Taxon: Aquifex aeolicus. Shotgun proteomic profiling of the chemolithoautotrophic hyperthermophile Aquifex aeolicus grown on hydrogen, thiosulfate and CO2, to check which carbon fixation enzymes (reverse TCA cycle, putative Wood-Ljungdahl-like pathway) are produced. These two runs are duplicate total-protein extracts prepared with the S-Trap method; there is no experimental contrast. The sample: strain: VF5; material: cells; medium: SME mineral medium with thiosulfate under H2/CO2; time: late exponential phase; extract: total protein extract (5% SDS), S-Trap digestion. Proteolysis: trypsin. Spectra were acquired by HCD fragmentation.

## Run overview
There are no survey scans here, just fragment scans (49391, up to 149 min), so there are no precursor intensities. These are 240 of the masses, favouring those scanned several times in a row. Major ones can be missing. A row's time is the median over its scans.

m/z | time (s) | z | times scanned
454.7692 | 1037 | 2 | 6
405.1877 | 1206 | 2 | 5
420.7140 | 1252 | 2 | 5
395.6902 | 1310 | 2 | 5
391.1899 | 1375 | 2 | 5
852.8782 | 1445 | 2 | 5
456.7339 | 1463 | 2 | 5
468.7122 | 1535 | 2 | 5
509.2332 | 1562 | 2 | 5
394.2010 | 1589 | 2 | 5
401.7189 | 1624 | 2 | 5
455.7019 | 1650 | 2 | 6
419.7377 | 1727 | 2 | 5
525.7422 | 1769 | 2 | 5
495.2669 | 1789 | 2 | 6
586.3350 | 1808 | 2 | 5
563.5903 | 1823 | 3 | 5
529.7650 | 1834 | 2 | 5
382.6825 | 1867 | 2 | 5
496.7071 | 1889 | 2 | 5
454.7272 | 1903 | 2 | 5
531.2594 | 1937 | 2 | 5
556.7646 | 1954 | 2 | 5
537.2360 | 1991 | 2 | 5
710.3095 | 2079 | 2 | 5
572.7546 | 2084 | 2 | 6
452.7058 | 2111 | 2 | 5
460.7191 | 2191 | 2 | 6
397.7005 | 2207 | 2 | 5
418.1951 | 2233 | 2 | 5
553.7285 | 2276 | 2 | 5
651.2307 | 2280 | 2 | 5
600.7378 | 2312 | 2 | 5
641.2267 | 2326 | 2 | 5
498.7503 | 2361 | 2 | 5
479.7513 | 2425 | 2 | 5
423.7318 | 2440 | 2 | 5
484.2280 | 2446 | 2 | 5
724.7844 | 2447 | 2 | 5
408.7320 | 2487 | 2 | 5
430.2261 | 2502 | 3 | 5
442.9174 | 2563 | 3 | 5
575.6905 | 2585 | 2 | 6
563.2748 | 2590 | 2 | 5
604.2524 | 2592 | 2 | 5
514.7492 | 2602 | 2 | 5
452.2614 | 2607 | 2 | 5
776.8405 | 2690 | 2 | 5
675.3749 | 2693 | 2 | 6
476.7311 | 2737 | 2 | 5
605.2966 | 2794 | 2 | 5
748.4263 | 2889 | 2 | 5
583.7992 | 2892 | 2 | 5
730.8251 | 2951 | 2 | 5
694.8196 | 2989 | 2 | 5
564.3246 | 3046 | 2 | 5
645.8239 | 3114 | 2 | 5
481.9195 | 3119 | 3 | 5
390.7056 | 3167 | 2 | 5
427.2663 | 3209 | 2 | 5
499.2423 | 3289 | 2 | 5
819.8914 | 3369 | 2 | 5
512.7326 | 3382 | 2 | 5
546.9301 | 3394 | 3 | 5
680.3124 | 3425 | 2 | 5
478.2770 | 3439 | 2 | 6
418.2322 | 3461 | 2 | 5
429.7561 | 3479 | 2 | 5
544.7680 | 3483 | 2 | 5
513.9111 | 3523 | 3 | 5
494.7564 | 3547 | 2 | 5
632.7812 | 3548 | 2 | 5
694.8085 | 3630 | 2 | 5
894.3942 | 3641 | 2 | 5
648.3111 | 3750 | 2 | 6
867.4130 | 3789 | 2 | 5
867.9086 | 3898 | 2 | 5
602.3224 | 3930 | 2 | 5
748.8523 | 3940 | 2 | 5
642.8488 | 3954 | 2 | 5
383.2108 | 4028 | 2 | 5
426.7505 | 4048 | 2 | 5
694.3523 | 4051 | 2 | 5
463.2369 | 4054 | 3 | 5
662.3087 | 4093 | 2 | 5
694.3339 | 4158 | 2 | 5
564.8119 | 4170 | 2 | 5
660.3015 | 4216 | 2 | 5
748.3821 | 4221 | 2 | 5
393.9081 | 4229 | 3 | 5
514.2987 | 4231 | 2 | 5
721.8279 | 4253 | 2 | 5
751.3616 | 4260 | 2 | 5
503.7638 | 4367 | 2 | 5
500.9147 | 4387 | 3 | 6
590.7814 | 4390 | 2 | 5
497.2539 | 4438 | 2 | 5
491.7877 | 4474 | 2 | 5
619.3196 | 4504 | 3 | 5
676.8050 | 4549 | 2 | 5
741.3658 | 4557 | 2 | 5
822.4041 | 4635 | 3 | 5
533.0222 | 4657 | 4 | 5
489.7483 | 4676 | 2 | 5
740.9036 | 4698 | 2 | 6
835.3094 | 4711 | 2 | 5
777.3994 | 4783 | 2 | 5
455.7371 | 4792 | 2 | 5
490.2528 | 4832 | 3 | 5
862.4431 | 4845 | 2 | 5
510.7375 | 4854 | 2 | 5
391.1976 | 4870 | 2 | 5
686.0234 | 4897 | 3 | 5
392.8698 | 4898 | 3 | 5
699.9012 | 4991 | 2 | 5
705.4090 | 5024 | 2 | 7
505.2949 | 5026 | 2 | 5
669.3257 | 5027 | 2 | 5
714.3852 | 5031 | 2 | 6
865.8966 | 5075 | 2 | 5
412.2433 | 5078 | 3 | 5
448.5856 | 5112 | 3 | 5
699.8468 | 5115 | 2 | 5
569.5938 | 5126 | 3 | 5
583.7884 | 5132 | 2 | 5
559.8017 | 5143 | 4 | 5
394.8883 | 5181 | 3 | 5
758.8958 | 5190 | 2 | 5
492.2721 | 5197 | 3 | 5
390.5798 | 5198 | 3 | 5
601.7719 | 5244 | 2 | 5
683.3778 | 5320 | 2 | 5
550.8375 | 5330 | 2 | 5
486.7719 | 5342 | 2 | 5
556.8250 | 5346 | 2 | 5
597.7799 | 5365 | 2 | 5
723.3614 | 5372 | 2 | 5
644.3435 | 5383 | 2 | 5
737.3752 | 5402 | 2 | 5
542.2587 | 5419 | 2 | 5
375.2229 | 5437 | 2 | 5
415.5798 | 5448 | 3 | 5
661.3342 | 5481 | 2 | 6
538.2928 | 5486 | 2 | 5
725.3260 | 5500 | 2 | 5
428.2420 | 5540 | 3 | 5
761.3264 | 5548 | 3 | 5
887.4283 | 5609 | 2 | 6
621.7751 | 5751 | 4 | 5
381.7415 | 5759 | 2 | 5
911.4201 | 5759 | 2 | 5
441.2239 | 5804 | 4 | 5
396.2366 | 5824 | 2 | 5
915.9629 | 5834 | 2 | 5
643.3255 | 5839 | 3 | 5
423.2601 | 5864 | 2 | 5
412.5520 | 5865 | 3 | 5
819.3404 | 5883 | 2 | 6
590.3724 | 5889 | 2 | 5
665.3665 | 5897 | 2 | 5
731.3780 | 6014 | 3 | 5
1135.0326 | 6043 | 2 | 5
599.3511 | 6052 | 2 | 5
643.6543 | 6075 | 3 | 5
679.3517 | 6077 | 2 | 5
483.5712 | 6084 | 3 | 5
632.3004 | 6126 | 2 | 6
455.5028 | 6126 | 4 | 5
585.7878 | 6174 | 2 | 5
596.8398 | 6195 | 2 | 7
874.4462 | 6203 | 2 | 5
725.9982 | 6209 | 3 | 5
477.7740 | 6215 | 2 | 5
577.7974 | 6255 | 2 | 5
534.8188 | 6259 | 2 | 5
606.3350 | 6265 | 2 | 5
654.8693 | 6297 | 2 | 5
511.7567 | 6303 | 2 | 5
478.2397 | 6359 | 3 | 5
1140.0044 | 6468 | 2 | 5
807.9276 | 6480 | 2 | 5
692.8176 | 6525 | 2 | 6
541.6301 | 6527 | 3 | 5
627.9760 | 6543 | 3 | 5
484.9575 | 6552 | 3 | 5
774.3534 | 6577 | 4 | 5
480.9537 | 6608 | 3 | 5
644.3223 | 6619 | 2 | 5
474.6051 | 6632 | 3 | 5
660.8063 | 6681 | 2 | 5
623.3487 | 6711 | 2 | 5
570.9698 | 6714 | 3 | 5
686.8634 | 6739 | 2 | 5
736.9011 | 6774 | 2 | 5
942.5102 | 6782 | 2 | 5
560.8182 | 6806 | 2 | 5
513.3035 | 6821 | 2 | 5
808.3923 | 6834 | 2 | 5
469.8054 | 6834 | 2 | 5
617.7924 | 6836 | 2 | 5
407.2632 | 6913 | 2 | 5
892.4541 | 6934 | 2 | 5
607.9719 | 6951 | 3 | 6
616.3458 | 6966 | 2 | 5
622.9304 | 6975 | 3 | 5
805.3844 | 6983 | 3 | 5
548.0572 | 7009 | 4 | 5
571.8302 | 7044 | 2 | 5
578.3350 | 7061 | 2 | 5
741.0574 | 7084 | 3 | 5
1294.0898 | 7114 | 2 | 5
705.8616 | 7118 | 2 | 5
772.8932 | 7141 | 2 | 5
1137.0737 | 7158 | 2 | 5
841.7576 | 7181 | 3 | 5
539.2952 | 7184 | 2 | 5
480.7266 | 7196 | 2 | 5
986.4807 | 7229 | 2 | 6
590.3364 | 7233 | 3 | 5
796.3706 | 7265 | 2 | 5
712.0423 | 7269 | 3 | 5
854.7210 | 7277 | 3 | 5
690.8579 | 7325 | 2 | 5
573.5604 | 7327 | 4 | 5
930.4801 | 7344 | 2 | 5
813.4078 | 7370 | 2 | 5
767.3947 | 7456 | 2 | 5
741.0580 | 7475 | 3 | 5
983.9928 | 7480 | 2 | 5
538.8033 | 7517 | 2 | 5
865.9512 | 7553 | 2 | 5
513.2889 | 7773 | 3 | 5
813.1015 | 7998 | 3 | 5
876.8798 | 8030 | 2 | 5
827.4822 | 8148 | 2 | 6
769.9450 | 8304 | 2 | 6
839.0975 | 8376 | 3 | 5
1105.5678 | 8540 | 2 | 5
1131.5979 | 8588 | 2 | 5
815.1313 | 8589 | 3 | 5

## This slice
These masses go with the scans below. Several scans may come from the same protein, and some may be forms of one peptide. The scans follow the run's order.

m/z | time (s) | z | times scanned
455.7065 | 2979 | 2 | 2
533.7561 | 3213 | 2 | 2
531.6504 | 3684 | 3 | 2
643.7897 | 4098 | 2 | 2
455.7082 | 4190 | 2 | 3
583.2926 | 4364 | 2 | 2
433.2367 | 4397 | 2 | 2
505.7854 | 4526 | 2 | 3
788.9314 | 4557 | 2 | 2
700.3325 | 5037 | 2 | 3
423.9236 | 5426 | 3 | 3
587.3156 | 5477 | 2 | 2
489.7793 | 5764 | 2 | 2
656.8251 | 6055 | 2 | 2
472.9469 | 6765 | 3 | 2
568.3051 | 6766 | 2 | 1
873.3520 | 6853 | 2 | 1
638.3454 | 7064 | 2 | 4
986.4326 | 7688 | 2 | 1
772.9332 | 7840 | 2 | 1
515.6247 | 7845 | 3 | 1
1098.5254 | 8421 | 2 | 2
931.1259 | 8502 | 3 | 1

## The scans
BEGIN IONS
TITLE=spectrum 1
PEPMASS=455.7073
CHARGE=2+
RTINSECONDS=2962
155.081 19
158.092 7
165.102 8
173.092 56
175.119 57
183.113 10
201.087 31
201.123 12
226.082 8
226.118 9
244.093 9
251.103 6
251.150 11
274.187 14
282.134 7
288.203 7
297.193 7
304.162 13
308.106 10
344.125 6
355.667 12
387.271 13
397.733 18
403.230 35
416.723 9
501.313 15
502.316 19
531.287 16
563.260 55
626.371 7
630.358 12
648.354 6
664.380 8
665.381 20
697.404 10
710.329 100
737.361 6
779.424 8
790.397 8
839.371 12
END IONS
Candidate sequences:
#1 AEFC[Carbamidomethyl]VER	confident
Protein: Probable aspartate/prephenate aminotransferase (aspC, O67781)
Fragment annotation: y(1)-NH3 = 158.092; a(2) = 173.092; y(1) = 175.119; b(2) = 201.087; y(4)++ = 282.134; y(2) = 304.162; int FC[Carbamidomethyl] = 308.106; y(5)++ = 355.667; y(3) = 403.230; y(4) = 563.260; y(5) = 710.329; y(6) = 839.371

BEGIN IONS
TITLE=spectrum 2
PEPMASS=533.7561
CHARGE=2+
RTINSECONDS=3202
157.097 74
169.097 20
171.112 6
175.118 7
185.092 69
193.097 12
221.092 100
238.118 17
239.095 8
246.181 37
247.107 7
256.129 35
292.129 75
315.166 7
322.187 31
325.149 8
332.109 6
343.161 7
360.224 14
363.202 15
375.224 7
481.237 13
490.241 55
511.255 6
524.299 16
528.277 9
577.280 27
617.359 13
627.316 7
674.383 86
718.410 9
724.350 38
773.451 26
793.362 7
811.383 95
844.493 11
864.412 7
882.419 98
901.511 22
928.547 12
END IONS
Candidate sequences:
#1 SPASFSDEVK	confident
Protein: Probable aspartate/prephenate aminotransferase (aspC, O67781)
Fragment annotation: a(2) = 157.097; int PA = 169.097; b(2) = 185.092; b(3)-H2O = 238.118; y(2) = 246.181; b(3) = 256.129; a(4) = 315.166; b(4)-H2O = 325.149; int SDE = 332.109; b(4) = 343.161; y(3) = 375.224; y(9)-H2O++ = 481.237; y(5) = 577.280; y(6) = 724.350; y(7) = 811.383; y(8)-H2O = 864.412; y(8) = 882.419

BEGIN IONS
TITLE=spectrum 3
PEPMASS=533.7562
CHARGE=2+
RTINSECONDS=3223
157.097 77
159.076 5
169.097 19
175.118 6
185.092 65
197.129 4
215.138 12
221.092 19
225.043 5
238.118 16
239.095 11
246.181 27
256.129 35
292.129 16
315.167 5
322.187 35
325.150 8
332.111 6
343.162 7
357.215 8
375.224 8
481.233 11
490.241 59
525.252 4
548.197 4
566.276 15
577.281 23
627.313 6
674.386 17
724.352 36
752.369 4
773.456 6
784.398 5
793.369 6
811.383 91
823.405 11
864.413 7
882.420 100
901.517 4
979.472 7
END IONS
The same precursor as scan 2 and at about the same time. Shared peaks include that scan's b(3), b(4), y(2), y(3), y(5), y(6), y(7) and y(8).
Candidate sequences:
#1 SPASFSDEVK	confident
Protein: Probable aspartate/prephenate aminotransferase (aspC, O67781)
Fragment annotation: a(2) = 157.097; int AS = 159.076; int PA = 169.097; b(2) = 185.092; b(3)-H2O = 238.118; y(2) = 246.181; b(3) = 256.129; a(4) = 315.167; b(4)-H2O = 325.150; int SDE = 332.111; b(4) = 343.162; y(3)-H2O = 357.215; y(3) = 375.224; y(9)-H2O++ = 481.233; y(5) = 577.281; y(6) = 724.352; y(7)-H2O = 793.369; y(7) = 811.383; y(8)-H2O = 864.413; y(8) = 882.420; y(9) = 979.472

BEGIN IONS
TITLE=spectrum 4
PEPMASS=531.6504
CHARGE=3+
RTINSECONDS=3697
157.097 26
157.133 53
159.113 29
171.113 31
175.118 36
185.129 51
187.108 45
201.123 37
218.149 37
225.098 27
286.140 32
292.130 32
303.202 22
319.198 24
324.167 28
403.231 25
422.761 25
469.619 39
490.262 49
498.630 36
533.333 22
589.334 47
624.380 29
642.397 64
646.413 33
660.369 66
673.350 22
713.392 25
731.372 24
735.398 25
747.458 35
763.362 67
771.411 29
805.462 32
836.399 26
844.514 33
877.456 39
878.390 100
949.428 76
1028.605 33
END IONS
Candidate sequences:
#1 VSHLKPSPTLTITAK	confident
Protein: Probable aspartate/prephenate aminotransferase (aspC, O67781)
Fragment annotation: a(2) = 159.113; b(2) = 187.108; y(2)-NH3 = 201.123; y(2) = 218.149; int SPT = 286.140; y(3) = 319.198; b(3) = 324.167; y(8)++ = 422.761; y(13)+++ = 469.619; y(14)+++ = 498.630; y(5) = 533.333; y(6) = 646.413; y(7) = 747.458; y(8) = 844.514; y(10) = 1028.605
Probably mixed in: RVVVSTYQAVSGAGAK (3+), giving y(5) = 403.231; y(6) = 490.262; y(7) = 589.334; b(6) = 642.397; y(8) = 660.369; b(7) = 805.462

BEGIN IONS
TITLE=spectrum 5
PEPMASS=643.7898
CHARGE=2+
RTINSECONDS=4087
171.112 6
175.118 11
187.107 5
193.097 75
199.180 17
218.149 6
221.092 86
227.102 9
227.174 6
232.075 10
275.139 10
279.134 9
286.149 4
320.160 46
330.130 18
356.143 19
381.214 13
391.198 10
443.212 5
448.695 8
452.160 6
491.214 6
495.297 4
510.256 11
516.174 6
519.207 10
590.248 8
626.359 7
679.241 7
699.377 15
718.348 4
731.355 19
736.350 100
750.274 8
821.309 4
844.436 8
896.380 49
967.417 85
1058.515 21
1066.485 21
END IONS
Candidate sequences:
#1 GYVAC[Carbamidomethyl]PEEYAK	confident
Protein: Probable aspartate/prephenate aminotransferase (aspC, O67781)
Fragment annotation: int VA = 171.112; a(2) = 193.097; y(2) = 218.149; b(2) = 221.092; int PE = 227.102; int AC[Carbamidomethyl] = 232.075; b(3) = 320.160; int PEE = 356.143; y(3) = 381.214; b(4) = 391.198; y(7)++ = 448.695; y(4) = 510.256; int C[Carbamidomethyl]PEE = 516.174; int PEEY = 519.207; int PEEYA = 590.248; y(6) = 736.350; y(7) = 896.380; y(8) = 967.417; y(9) = 1066.485

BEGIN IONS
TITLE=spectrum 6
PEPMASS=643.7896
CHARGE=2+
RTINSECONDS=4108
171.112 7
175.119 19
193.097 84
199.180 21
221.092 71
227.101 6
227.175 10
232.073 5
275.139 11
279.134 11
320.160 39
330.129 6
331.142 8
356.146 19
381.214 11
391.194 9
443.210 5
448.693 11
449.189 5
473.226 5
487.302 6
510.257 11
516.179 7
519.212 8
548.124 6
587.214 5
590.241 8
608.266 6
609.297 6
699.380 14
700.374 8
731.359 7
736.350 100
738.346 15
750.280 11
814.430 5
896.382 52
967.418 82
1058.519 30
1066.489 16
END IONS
The same precursor as scan 5 and at about the same time. Shared peaks include that scan's b(4), y(3), y(4), y(6), y(7), y(7)++, y(8) and y(9).
Candidate sequences:
#1 GYVAC[Carbamidomethyl]PEEYAK	confident
Protein: Probable aspartate/prephenate aminotransferase (aspC, O67781)
Fragment annotation: int VA = 171.112; a(2) = 193.097; b(2) = 221.092; int PE = 227.101; int AC[Carbamidomethyl] = 232.073; b(3) = 320.160; int VAC[Carbamidomethyl] = 331.142; int PEE = 356.146; y(3) = 381.214; b(4) = 391.194; y(7)++ = 448.693; y(4) = 510.257; int C[Carbamidomethyl]PEE = 516.179; int PEEY = 519.212; int PEEYA = 590.241; y(6) = 736.350; y(7) = 896.382; y(8) = 967.418; y(9) = 1066.489

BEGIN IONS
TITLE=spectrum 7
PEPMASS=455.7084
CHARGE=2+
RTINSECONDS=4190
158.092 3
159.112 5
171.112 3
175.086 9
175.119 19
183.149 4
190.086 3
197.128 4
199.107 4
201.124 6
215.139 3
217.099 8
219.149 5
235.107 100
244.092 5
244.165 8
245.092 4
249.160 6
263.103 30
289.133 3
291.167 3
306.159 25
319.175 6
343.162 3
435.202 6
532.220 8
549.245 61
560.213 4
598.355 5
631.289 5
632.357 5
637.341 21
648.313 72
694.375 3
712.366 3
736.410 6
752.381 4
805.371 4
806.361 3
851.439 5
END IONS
Candidate sequences:
#1 DFVNEMR	confident
Protein: Probable aspartate/prephenate aminotransferase (aspC, O67781)
Fragment annotation: y(1)-NH3 = 158.092; y(1) = 175.119; a(2) = 235.107; int NE = 244.092; b(2)-H2O = 245.092; b(2) = 263.103; y(2)-NH3 = 289.133; y(2) = 306.159; int VNE = 343.162; y(3) = 435.202; y(4)-NH3 = 532.220; y(4) = 549.245; y(5)-NH3 = 631.289; y(5) = 648.313

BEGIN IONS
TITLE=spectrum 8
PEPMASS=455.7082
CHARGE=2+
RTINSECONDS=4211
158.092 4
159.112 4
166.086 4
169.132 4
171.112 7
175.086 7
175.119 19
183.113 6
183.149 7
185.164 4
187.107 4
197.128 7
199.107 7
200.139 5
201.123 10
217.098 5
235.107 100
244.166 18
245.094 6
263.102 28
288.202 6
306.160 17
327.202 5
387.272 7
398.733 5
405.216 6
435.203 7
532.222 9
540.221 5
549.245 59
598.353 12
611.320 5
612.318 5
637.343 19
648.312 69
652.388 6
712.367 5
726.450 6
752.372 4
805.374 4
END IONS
Same precursor as scan 7 and at about the same time. The peaks in common include that scan's b(2), y(1), y(2), y(3), y(4) and y(5).
Candidate sequences:
#1 DFVNEMR	confident
Protein: Probable aspartate/prephenate aminotransferase (aspC, O67781)
Fragment annotation: y(1)-NH3 = 158.092; y(1) = 175.119; a(2) = 235.107; b(2)-H2O = 245.094; b(2) = 263.102; y(2) = 306.160; y(3) = 435.203; y(4)-NH3 = 532.222; y(4) = 549.245; y(5) = 648.312

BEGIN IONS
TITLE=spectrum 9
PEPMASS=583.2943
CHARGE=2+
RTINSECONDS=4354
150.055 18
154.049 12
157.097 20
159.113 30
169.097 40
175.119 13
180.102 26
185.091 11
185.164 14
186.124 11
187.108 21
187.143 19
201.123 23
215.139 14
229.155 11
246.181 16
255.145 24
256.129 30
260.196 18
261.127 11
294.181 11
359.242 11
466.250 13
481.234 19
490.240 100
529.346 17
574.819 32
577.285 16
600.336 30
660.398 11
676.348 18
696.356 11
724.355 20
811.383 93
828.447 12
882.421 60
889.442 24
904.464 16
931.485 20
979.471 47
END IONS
Compared with scan 3, this peptide measures about 99.08 Da heavier. The peaks in common include that scan's y(2), y(5), y(6), y(7), y(8) and y(9).
Candidate sequences:
#1 VSPASFSDEVK	fairly confident
Protein: Probable aspartate/prephenate aminotransferase (aspC, O67781)
Fragment annotation: int SP-CO = 157.097; a(2) = 159.113; b(2)-H2O = 169.097; int SP = 185.091; b(2) = 187.108; y(2)-NH3 = 229.155; y(2) = 246.181; int SPA = 256.129; y(9)-H2O++ = 481.234; y(9)++ = 490.240; y(5) = 577.285; y(6) = 724.355; y(7) = 811.383; y(8) = 882.421; y(9) = 979.471

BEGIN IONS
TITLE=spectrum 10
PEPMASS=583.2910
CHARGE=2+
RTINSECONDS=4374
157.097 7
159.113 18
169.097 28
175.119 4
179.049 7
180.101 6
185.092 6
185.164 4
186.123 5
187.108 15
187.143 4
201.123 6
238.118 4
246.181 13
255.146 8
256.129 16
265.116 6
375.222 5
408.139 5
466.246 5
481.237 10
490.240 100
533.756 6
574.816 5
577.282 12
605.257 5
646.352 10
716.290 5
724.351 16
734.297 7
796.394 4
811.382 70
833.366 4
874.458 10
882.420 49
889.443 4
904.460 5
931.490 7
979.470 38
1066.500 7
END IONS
The same precursor as scan 9 and at about the same time. Shared peaks include that scan's b(2), y(2), y(5), y(6), y(7), y(8), y(9) and y(9)++.
Candidate sequences:
#1 VSPASFSDEVK	confident
Protein: Probable aspartate/prephenate aminotransferase (aspC, O67781)
Fragment annotation: int SP-CO = 157.097; a(2) = 159.113; b(2)-H2O = 169.097; int SP = 185.092; b(2) = 187.108; int SPA-H2O = 238.118; y(2) = 246.181; int SPA = 256.129; y(3) = 375.222; y(9)-H2O++ = 481.237; y(9)++ = 490.240; y(10)++ = 533.756; y(5) = 577.282; int PASFSD = 605.257; y(6) = 724.351; y(7) = 811.382; y(8) = 882.420; y(9) = 979.470; y(10) = 1066.500

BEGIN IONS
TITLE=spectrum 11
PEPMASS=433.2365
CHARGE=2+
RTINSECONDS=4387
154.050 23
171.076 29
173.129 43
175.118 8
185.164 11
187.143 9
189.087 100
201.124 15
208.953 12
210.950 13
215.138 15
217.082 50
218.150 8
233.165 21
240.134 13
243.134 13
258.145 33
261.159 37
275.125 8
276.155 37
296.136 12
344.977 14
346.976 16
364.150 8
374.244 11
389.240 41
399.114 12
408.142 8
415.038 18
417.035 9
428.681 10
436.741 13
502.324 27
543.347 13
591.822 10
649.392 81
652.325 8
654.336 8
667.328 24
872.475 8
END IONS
Candidate sequences:
#1 SEFLLEK	fairly confident
Protein: Probable aspartate/prephenate aminotransferase (aspC, O67781)
Fragment annotation: a(2) = 189.087; int LE-CO = 215.138; b(2) = 217.082; int FL-CO = 233.165; int LE = 243.134; y(2)-H2O = 258.145; int FL = 261.159; y(2) = 276.155; b(3) = 364.150; int FLL = 374.244; y(3) = 389.240; y(4) = 502.324; y(5) = 649.392

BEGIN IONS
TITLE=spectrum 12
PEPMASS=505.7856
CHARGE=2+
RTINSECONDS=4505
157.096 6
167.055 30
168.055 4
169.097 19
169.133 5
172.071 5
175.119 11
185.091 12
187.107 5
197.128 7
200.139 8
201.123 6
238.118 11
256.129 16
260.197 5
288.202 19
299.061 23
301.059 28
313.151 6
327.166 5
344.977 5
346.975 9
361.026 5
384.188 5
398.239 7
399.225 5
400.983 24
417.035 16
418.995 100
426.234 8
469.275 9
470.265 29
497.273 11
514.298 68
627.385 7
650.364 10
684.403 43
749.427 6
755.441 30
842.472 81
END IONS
Candidate sequences:
#1 APSAGIPELR	confident
Protein: Probable aspartate/prephenate aminotransferase (aspC, O67781)
Fragment annotation: int PS-CO = 157.096; b(2) = 169.097; y(1) = 175.119; int PS = 185.091; b(3)-H2O = 238.118; b(3) = 256.129; y(2) = 288.202; int PSAG = 313.151; b(4) = 327.166; b(5) = 384.188; int PSAGI = 426.234; a(6) = 469.275; y(9)++ = 470.265; b(6) = 497.273; y(4) = 514.298; y(5) = 627.385; y(6) = 684.403; y(7) = 755.441; y(8) = 842.472

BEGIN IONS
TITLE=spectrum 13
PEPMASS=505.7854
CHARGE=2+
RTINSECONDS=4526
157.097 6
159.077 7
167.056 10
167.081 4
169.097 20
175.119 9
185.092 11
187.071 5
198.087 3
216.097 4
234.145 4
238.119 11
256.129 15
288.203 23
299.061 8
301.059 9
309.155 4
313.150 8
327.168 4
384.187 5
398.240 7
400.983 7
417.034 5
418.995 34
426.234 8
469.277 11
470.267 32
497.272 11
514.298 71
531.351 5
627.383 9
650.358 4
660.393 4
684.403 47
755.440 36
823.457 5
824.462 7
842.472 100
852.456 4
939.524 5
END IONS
Same precursor as scan 12 and at about the same time. Shared peaks include scan 12's y(1), y(2), y(4), y(5), y(6), y(7), y(8) and y(9)++.
Candidate sequences:
#1 APSAGIPELR	confident
Protein: Probable aspartate/prephenate aminotransferase (aspC, O67781)
Fragment annotation: int PS-CO = 157.097; int SA = 159.077; int PS-H2O = 167.081; b(2) = 169.097; y(1) = 175.119; int PS = 185.092; int SAG-H2O = 198.087; int SAG = 216.097; b(3)-H2O = 238.119; b(3) = 256.129; y(2) = 288.203; b(4)-H2O = 309.155; int PSAG = 313.150; b(4) = 327.168; b(5) = 384.187; int PSAGI = 426.234; a(6) = 469.277; y(9)++ = 470.267; b(6) = 497.272; y(4) = 514.298; y(5) = 627.383; y(6) = 684.403; y(7) = 755.440; y(8)-H2O = 824.462; y(8) = 842.472; y(9) = 939.524

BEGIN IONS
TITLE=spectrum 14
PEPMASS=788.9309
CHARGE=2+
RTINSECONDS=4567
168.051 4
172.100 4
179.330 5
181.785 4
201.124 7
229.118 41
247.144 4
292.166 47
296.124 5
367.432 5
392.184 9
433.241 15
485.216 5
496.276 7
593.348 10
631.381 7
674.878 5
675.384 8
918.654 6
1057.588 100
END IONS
Candidate sequences:
#1 VEYKPSEIVVSAGAK	fairly confident
Protein: Probable aspartate/prephenate aminotransferase (aspC, O67781)
Fragment annotation: a(2) = 201.124; b(2) = 229.118; int YK = 292.166; b(3) = 392.184; y(5) = 433.241; y(12)++ = 593.348; y(7) = 631.381; y(13)++ = 674.878; y(13)++ iso1 = 675.384; y(11) = 1057.588

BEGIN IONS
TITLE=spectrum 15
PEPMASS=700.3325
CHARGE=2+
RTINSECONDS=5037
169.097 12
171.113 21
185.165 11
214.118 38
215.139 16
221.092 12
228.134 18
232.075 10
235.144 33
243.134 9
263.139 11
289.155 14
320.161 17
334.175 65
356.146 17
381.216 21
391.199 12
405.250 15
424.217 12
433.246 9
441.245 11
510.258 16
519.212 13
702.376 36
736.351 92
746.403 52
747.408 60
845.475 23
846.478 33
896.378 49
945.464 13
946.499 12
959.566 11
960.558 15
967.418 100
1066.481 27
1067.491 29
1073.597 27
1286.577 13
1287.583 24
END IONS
Against scan 5, the neutral mass is about 113.09 Da heavier. Recurring here: that scan's y(3), y(4), y(6), y(7), y(8) and y(9). Shifted by that mass: that scan's b(2) to 334.175 (b(3) here), b(3) to 433.246 (b(4) here).
Candidate sequences:
#1 IGYVAC[Carbamidomethyl]PEEYAK	confident
Protein: Probable aspartate/prephenate aminotransferase (aspC, O67781)
Fragment annotation: b(2) = 171.113; int GY = 221.092; int AC[Carbamidomethyl] = 232.075; int YV-CO = 235.144; int YV = 263.139; int GYV = 320.161; b(3) = 334.175; int PEE = 356.146; y(3) = 381.216; int GYVA = 391.199; a(4) = 405.250; b(4) = 433.246; y(4) = 510.258; int PEEY = 519.212; y(6) = 736.351; y(7) = 896.378; y(8) = 967.418; y(9) = 1066.481; y(9) iso1 = 1067.491; y(11) = 1286.577
Probably mixed in: AAAINIVPTTTGAAK (2+), giving b(3) = 214.118; b(5) = 441.245; y(8) = 746.403; y(9) = 845.475

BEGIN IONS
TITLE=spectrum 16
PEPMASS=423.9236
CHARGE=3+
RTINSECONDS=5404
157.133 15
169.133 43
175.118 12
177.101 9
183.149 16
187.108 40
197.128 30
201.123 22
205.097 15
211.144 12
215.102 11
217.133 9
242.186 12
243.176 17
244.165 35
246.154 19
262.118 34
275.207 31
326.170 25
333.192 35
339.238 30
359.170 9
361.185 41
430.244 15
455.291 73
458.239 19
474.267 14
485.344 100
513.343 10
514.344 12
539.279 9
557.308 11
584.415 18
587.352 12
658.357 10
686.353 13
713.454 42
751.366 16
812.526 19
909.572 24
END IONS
Candidate sequences:
#1 FGGVPVEVPLKK	confident
Protein: Probable aspartate/prephenate aminotransferase (aspC, O67781)
Fragment annotation: int VP-CO = 169.133; a(2) = 177.101; int PL-CO = 183.149; int VP = 197.128; b(2) = 205.097; int PL = 211.144; int LK = 242.186; y(4)++ = 243.176; b(3) = 262.118; y(2) = 275.207; int PVE = 326.170; a(4) = 333.192; int PLK = 339.238; b(4) = 361.185; a(5) = 430.244; y(8)++ = 455.291; b(5) = 458.239; y(4) = 485.344; b(6) = 557.308; y(5) = 584.415; a(7) = 658.357; b(7) = 686.353; y(6) = 713.454; y(7) = 812.526; y(8) = 909.572

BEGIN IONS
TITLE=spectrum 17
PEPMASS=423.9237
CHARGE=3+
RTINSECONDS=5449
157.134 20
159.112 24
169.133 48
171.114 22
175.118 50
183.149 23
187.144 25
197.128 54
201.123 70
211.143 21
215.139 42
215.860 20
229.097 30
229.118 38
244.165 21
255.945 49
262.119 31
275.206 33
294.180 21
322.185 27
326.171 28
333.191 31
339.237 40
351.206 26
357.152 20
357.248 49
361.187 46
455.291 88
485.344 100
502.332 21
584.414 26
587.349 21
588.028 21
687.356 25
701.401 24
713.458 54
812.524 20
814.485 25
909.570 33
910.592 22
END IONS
The same precursor as scan 16. Shared peaks include scan 16's b(4), y(2), y(4), y(5), y(6), y(7), y(8) and y(8)++.
Candidate sequences:
#1 FGGVPVEVPLKK	confident
Protein: Probable aspartate/prephenate aminotransferase (aspC, O67781)
Fragment annotation: b(3) = 262.119; y(2) = 275.206; int PVE = 326.171; a(4) = 333.191; int PLK = 339.237; b(4) = 361.187; y(8)++ = 455.291; y(4) = 485.344; y(5) = 584.414; y(6) = 713.458; y(7) = 812.524; y(8) = 909.570

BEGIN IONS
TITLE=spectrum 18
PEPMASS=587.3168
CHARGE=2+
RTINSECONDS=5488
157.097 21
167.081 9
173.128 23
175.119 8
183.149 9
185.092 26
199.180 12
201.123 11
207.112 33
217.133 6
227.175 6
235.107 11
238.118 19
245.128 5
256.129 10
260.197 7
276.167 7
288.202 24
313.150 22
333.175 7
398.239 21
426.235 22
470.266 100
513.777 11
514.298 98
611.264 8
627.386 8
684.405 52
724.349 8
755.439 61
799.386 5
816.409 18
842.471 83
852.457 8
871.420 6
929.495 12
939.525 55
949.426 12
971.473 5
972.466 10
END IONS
Compared with scan 12, the neutral mass is about 163.06 Da heavier. The peaks in common include that scan's y(1), y(2), y(4), y(5), y(6), y(7), y(8) and y(9)++.
Candidate sequences:
#1 YAPSAGIPELR	confident
Protein: Probable aspartate/prephenate aminotransferase (aspC, O67781)
Fragment annotation: int PS-CO = 157.097; int PS-H2O = 167.081; y(1) = 175.119; int PS = 185.092; a(2) = 207.112; b(2) = 235.107; int APS-H2O = 238.118; int APS = 256.129; y(2) = 288.202; int PSAG = 313.150; int PSAGI = 426.235; y(9)++ = 470.266; y(4) = 514.298; y(5) = 627.386; y(6) = 684.405; y(7) = 755.439; y(8) = 842.471; y(9) = 939.525

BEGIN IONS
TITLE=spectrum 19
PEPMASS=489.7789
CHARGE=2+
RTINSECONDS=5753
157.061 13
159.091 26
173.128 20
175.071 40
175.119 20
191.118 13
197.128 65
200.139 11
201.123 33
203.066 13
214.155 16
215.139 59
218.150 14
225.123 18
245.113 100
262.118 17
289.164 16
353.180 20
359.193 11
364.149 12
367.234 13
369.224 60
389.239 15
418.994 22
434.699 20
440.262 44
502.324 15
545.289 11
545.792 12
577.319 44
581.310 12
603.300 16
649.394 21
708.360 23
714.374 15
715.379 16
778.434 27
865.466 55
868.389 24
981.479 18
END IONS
Compared with scan 11, this peptide measures about 113.08 Da heavier. The peaks in common include that scan's y(3), y(4) and y(5).
Candidate sequences:
#1 LSEFLLEK	confident
Protein: Probable aspartate/prephenate aminotransferase (aspC, O67781)
Fragment annotation: a(2) = 173.128; b(2) = 201.123; y(3) = 389.239; y(4) = 502.324; y(5) = 649.394; y(6) = 778.434; y(7) = 865.466
Probably mixed in: EIQILC[Carbamidomethyl]MHAPPR (3+), giving y(1) = 175.119; y(3) = 369.224; y(4) = 440.262; y(5) = 577.319; y(6) = 708.360; y(7) = 868.389; y(8) = 981.479

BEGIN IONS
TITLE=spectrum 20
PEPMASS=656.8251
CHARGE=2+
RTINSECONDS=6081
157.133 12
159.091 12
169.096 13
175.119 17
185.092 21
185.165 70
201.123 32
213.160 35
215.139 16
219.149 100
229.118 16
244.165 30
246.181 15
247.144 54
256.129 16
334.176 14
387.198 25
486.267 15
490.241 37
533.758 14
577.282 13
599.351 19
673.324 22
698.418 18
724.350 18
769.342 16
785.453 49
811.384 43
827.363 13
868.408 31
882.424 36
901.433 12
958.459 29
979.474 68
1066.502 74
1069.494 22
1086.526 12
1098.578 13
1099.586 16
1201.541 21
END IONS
Relative to scan 9, the neutral mass is about 147.06 Da heavier. The peaks in common include that scan's y(2), y(5), y(6), y(7), y(8) and y(9). Moved by the same mass: scan 9's b(2) to 334.176 (b(3) here).
Candidate sequences:
#1 FVSPASFSDEVK	confident
Protein: Probable aspartate/prephenate aminotransferase (aspC, O67781)
Fragment annotation: int PA = 169.096; int SP = 185.092; int EV-CO = 201.123; a(2) = 219.149; int EV = 229.118; y(2) = 246.181; b(2) = 247.144; int SPA = 256.129; b(3) = 334.176; y(10)++ = 533.758; y(5) = 577.282; y(6) = 724.350; y(7) = 811.384; y(8) = 882.424; y(9) = 979.474; y(10) = 1066.502

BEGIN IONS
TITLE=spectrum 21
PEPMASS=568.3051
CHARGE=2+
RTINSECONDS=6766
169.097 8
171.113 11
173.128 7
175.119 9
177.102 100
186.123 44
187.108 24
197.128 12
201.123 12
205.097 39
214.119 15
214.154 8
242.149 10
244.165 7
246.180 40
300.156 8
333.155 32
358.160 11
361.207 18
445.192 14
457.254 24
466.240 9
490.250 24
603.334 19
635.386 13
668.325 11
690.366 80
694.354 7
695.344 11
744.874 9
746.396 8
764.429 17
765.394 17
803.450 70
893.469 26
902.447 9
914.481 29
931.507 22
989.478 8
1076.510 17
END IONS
Candidate sequences:
#1 GFQLSLEDVK	confident
Protein: Probable aspartate/prephenate aminotransferase (aspC, O67781)
Fragment annotation: int LS-CO = 173.128; a(2) = 177.102; int LS = 201.123; b(2) = 205.097; int QL-CO = 214.154; int QL = 242.149; y(2) = 246.180; b(3) = 333.155; int LED = 358.160; y(3) = 361.207; int SLED = 445.192; y(8)-H2O++ = 457.254; y(4) = 490.250; y(5) = 603.334; y(6) = 690.366; y(7) = 803.450; y(8)-NH3 = 914.481; y(8) = 931.507

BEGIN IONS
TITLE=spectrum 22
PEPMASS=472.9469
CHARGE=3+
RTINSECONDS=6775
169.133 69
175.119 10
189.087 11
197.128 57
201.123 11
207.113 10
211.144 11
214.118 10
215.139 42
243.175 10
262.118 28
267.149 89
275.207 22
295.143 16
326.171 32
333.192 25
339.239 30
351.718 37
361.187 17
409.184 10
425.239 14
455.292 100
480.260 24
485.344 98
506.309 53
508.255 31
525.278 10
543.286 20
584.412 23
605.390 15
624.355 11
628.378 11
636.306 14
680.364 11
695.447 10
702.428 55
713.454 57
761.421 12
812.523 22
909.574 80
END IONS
Against scan 17, this peptide measures about 147.07 Da heavier. Recurring here: that scan's y(2), y(4), y(5), y(6), y(7), y(8) and y(8)++. Moved by the same mass: scan 17's b(3) to 409.184 (b(4) here), b(4) to 508.255 (b(5) here).
Candidate sequences:
#1 FFGGVPVEVPLKK	confident
Protein: Probable aspartate/prephenate aminotransferase (aspC, O67781)
Fragment annotation: int VP-CO = 169.133; int VP = 197.128; int PL = 211.144; int GGV = 214.118; y(4)++ = 243.175; int FGG = 262.118; a(2) = 267.149; y(2) = 275.207; b(2) = 295.143; int PVE = 326.171; int PLK = 339.239; int FGGV = 361.187; b(4) = 409.184; int VPVE = 425.239; y(8)++ = 455.292; a(5) = 480.260; y(4) = 485.344; b(5) = 508.255; y(5) = 584.412; y(6)-H2O = 695.447; y(6) = 713.454; y(7) = 812.523; y(8) = 909.574

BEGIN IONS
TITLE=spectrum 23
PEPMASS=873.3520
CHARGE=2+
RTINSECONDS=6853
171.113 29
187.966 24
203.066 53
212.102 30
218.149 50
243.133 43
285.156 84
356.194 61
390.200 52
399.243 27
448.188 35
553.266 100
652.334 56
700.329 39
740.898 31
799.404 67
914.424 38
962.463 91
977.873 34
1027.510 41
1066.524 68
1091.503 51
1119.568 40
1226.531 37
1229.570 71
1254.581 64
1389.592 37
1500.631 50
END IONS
Candidate sequences:
#1 SDEC[Carbamidomethyl]YEYFVYGDAK	confident
Protein: Probable aspartate/prephenate aminotransferase (aspC, O67781)
Fragment annotation: b(2) = 203.066; y(2) = 218.149; y(4) = 390.200; y(5) = 553.266; y(6) = 652.334; y(7) = 799.404; y(8) = 962.463; y(9) = 1091.503; y(10) = 1254.581

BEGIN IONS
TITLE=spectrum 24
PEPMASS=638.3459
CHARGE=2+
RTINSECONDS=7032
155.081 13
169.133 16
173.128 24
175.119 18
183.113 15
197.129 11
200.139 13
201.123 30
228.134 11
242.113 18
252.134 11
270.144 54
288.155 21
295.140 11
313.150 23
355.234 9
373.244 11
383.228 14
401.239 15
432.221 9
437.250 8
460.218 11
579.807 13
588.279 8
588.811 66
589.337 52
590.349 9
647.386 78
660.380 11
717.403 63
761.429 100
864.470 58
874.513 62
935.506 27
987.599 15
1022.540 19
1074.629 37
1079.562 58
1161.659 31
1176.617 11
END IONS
Candidate sequences:
#1 VPGSAFGAPGFLR	confident
Protein: Probable aspartate/prephenate aminotransferase (aspC, O67781)
Fragment annotation: a(2) = 169.133; y(1) = 175.119; b(2) = 197.129; int PGS = 242.113; int PGSA = 313.150; int PGSAF = 460.218; y(12)-H2O++ = 579.807; y(12)++ = 588.811; y(5) = 589.337; y(6) = 660.380; y(7) = 717.403; y(8) = 864.470; y(9) = 935.506; y(10) = 1022.540; y(11) = 1079.562; y(12) = 1176.617

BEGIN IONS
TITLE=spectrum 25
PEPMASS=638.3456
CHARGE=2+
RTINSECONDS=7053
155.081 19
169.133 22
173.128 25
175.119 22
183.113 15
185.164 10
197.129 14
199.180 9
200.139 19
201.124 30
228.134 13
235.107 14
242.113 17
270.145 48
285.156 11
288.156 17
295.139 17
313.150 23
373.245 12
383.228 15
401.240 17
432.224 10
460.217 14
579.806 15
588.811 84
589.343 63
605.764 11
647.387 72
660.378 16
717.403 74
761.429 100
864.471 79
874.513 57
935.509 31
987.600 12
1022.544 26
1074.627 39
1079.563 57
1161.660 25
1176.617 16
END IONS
The same precursor as scan 24 and at about the same time. Shared peaks include scan 24's y(6), y(7), y(8), y(9), y(10), y(11), y(12) and y(12)++.
Candidate sequences:
#1 VPGSAFGAPGFLR	confident
Protein: Probable aspartate/prephenate aminotransferase (aspC, O67781)
Fragment annotation: int PG = 155.081; a(2) = 169.133; y(1) = 175.119; b(2) = 197.129; int PGS = 242.113; int PGSA = 313.150; int PGSAF = 460.217; y(12)-H2O++ = 579.806; y(12)++ = 588.811; y(5) = 589.343; y(6) = 660.378; y(7) = 717.403; y(8) = 864.471; y(9) = 935.509; y(10) = 1022.544; y(11) = 1079.563; y(12) = 1176.617

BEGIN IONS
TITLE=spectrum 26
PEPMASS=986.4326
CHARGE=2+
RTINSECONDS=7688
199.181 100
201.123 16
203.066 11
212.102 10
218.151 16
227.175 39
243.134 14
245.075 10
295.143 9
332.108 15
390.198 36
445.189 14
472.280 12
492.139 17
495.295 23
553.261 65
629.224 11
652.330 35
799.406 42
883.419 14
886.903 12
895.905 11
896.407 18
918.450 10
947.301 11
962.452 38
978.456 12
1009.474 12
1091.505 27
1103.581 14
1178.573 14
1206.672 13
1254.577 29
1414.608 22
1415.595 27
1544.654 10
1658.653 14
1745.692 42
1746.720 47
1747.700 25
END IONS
Against scan 23, this peptide measures about 226.16 Da heavier. The peaks in common include that scan's y(2), y(4), y(5), y(6), y(7), y(8), y(9) and y(10).
Candidate sequences:
#1 IISDEC[Carbamidomethyl]YEYFVYGDAK	fairly confident
Protein: Probable aspartate/prephenate aminotransferase (aspC, O67781)
Fragment annotation: a(2) = 199.181; y(2)-NH3 = 201.123; int SD = 203.066; y(2) = 218.151; b(2) = 227.175; int DE = 245.075; int SDE = 332.108; y(4) = 390.198; int SDEC[Carbamidomethyl] = 492.139; y(5) = 553.261; y(6) = 652.330; y(7) = 799.406; y(8) = 962.452; y(9) = 1091.505; y(10) = 1254.577; y(11) = 1414.608; y(13) = 1658.653; y(14) = 1745.692

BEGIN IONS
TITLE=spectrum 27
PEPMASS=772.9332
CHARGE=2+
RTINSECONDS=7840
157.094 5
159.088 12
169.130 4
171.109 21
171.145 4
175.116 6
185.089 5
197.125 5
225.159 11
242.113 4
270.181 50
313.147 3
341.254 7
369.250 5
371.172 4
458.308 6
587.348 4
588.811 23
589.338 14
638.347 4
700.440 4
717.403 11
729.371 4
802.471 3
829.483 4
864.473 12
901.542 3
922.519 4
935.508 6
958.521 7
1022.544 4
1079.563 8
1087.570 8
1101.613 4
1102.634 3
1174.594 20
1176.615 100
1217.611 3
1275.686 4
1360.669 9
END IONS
Against scan 24, the neutral mass is about 269.17 Da heavier. Shared peaks include scan 24's y(7), y(8), y(9), y(10), y(11), y(12) and y(12)++.
Candidate sequences:
#1 VAVVPGSAFGAPGFLR	confident
Protein: Probable aspartate/prephenate aminotransferase (aspC, O67781)
Fragment annotation: int PGS = 242.113; b(3) = 270.181; a(4) = 341.254; b(4) = 369.250; y(12)++ = 588.811; y(13)++ = 638.347; y(7) = 717.403; y(8) = 864.473; y(9) = 935.508; y(10) = 1022.544; y(11) = 1079.563; y(12) = 1176.615; y(13) = 1275.686

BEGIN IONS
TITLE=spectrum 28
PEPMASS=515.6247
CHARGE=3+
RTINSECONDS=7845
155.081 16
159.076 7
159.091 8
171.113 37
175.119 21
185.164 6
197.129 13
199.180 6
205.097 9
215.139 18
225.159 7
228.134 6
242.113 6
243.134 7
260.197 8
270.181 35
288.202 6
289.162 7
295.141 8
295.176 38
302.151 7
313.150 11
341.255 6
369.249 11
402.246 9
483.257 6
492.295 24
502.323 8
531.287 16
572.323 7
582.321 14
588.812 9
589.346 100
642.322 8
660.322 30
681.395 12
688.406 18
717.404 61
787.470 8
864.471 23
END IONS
The same neutral mass as scan 27, in a different charge state and at about the same time. Recurring here: scan 27's b(3), b(4), y(7), y(8) and y(12)++.
Candidate sequences:
#1 VAVVPGSAFGAPGFLR	confident
Protein: Probable aspartate/prephenate aminotransferase (aspC, O67781)
Fragment annotation: int PG = 155.081; int SA = 159.076; b(2) = 171.113; y(1) = 175.119; int VP = 197.129; int FG = 205.097; int PGS = 242.113; b(3) = 270.181; y(2) = 288.202; y(5)++ = 295.176; int PGF = 302.151; int PGSA = 313.150; a(4) = 341.255; b(4) = 369.249; y(4) = 492.295; y(5)-NH3 = 572.323; y(12)++ = 588.812; y(5) = 589.346; b(8) = 681.395; y(7) = 717.404; y(8) = 864.471

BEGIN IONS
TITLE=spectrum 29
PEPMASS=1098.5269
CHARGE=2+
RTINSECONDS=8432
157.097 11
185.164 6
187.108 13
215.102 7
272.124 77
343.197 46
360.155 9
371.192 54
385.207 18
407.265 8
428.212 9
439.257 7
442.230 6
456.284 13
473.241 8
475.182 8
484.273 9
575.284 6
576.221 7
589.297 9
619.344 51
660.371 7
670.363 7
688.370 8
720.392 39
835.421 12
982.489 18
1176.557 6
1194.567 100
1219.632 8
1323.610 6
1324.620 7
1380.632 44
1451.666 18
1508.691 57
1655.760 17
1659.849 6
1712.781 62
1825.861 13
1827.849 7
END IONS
Candidate sequences:
#1 GVDVIGFGAGEPDFDTPDFIK	confident
Protein: Probable aspartate/prephenate aminotransferase (aspC, O67781)
Fragment annotation: b(2) = 157.097; int VD-CO = 187.108; int VD = 215.102; b(3) = 272.124; a(4) = 343.197; int PDF = 360.155; b(4) = 371.192; int DVIG = 385.207; y(3) = 407.265; a(5) = 456.284; int PDFI = 473.241; int PDFD = 475.182; b(5) = 484.273; y(5) = 619.344; a(7) = 660.371; b(7) = 688.370; y(6) = 720.392; y(7) = 835.421; y(8) = 982.489; y(10)-H2O = 1176.557; y(10) = 1194.567; y(11) = 1323.610; y(11) iso1 = 1324.620; y(12) = 1380.632; y(13) = 1451.666; y(14) = 1508.691; y(15) = 1655.760; y(16) = 1712.781; y(17) = 1825.861

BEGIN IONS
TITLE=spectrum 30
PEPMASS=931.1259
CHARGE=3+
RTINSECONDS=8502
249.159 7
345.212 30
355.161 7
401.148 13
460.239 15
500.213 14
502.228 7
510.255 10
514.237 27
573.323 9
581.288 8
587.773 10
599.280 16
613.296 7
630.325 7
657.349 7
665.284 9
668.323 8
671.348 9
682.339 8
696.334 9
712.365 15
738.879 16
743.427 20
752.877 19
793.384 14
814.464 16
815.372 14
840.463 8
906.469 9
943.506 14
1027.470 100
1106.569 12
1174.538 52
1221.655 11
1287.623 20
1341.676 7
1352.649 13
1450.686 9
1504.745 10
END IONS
Candidate sequences:
#1 IPGMDVVKPEGAFYIFPDFSAYAEK	fairly confident
Protein: Probable aspartate/prephenate aminotransferase (aspC, O67781)
Fragment annotation: int PEGA = 355.161; int PGMD = 401.148; int PGMDV = 500.213; int PEGAF = 502.228; y(4) = 510.255; y(5) = 581.288; y(10)++ = 587.773; int PGMDVV = 599.280; b(6) = 613.296; y(6) = 668.323; b(13)++ = 671.348; b(7) = 712.365; b(14)++ = 752.877; b(8) = 840.463; y(9) = 1027.470; y(10) = 1174.538; y(11) = 1287.623; b(13) = 1341.676; y(12) = 1450.686; b(14) = 1504.745
Probably mixed in: GVSWGFNAATGEYVDMYEAGIIDPTK (3+), giving y(3) = 345.212; y(4) = 460.239; y(5) = 573.323; y(7) = 743.427; y(8) = 814.464; y(9) = 943.506; y(10) = 1106.569

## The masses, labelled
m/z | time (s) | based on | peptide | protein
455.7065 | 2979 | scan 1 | AEFC[Carbamidomethyl]VER | aspC
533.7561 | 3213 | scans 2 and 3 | SPASFSDEVK | aspC
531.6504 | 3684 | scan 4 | VSHLKPSPTLTITAK | aspC
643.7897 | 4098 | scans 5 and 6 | GYVAC[Carbamidomethyl]PEEYAK | aspC
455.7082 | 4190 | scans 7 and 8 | DFVNEMR | aspC
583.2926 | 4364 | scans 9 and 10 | VSPASFSDEVK | aspC
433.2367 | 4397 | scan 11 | SEFLLEK | aspC
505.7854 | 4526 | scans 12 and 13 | APSAGIPELR | aspC
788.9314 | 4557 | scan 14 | VEYKPSEIVVSAGAK | aspC
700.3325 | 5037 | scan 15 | IGYVAC[Carbamidomethyl]PEEYAK | aspC
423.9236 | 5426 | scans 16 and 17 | FGGVPVEVPLKK | aspC
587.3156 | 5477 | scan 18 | YAPSAGIPELR | aspC
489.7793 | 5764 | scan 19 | LSEFLLEK | aspC
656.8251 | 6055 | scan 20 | FVSPASFSDEVK | aspC
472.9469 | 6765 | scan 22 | FFGGVPVEVPLKK | aspC
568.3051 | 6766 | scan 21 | GFQLSLEDVK | aspC
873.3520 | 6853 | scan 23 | SDEC[Carbamidomethyl]YEYFVYGDAK | aspC
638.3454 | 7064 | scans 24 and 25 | VPGSAFGAPGFLR | aspC
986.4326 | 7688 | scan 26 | IISDEC[Carbamidomethyl]YEYFVYGDAK | aspC
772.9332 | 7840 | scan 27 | VAVVPGSAFGAPGFLR | aspC
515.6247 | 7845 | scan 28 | VAVVPGSAFGAPGFLR | aspC
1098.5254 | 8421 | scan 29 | GVDVIGFGAGEPDFDTPDFIK | aspC
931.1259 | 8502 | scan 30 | IPGMDVVKPEGAFYIFPDFSAYAEK | aspC

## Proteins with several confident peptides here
- Scans 1, 2, 3, 4, 5, 6, 7, 8, 9, 10, 11, 12, 13, 14, 15, 16, 17, 18, 19, 20, 21, 22, 23, 24, 25, 26, 27, 28, 29 and 30: 22 peptides of Probable aspartate/prephenate aminotransferase (aspC, O67781). These scans cover residues 9-23, 31-51, 65-75, 88-102, 135-147, 150-159, 191-197, 201-228, 248-259, 291-297, 314-338, 345-352 and 355-370 of its 394 residues.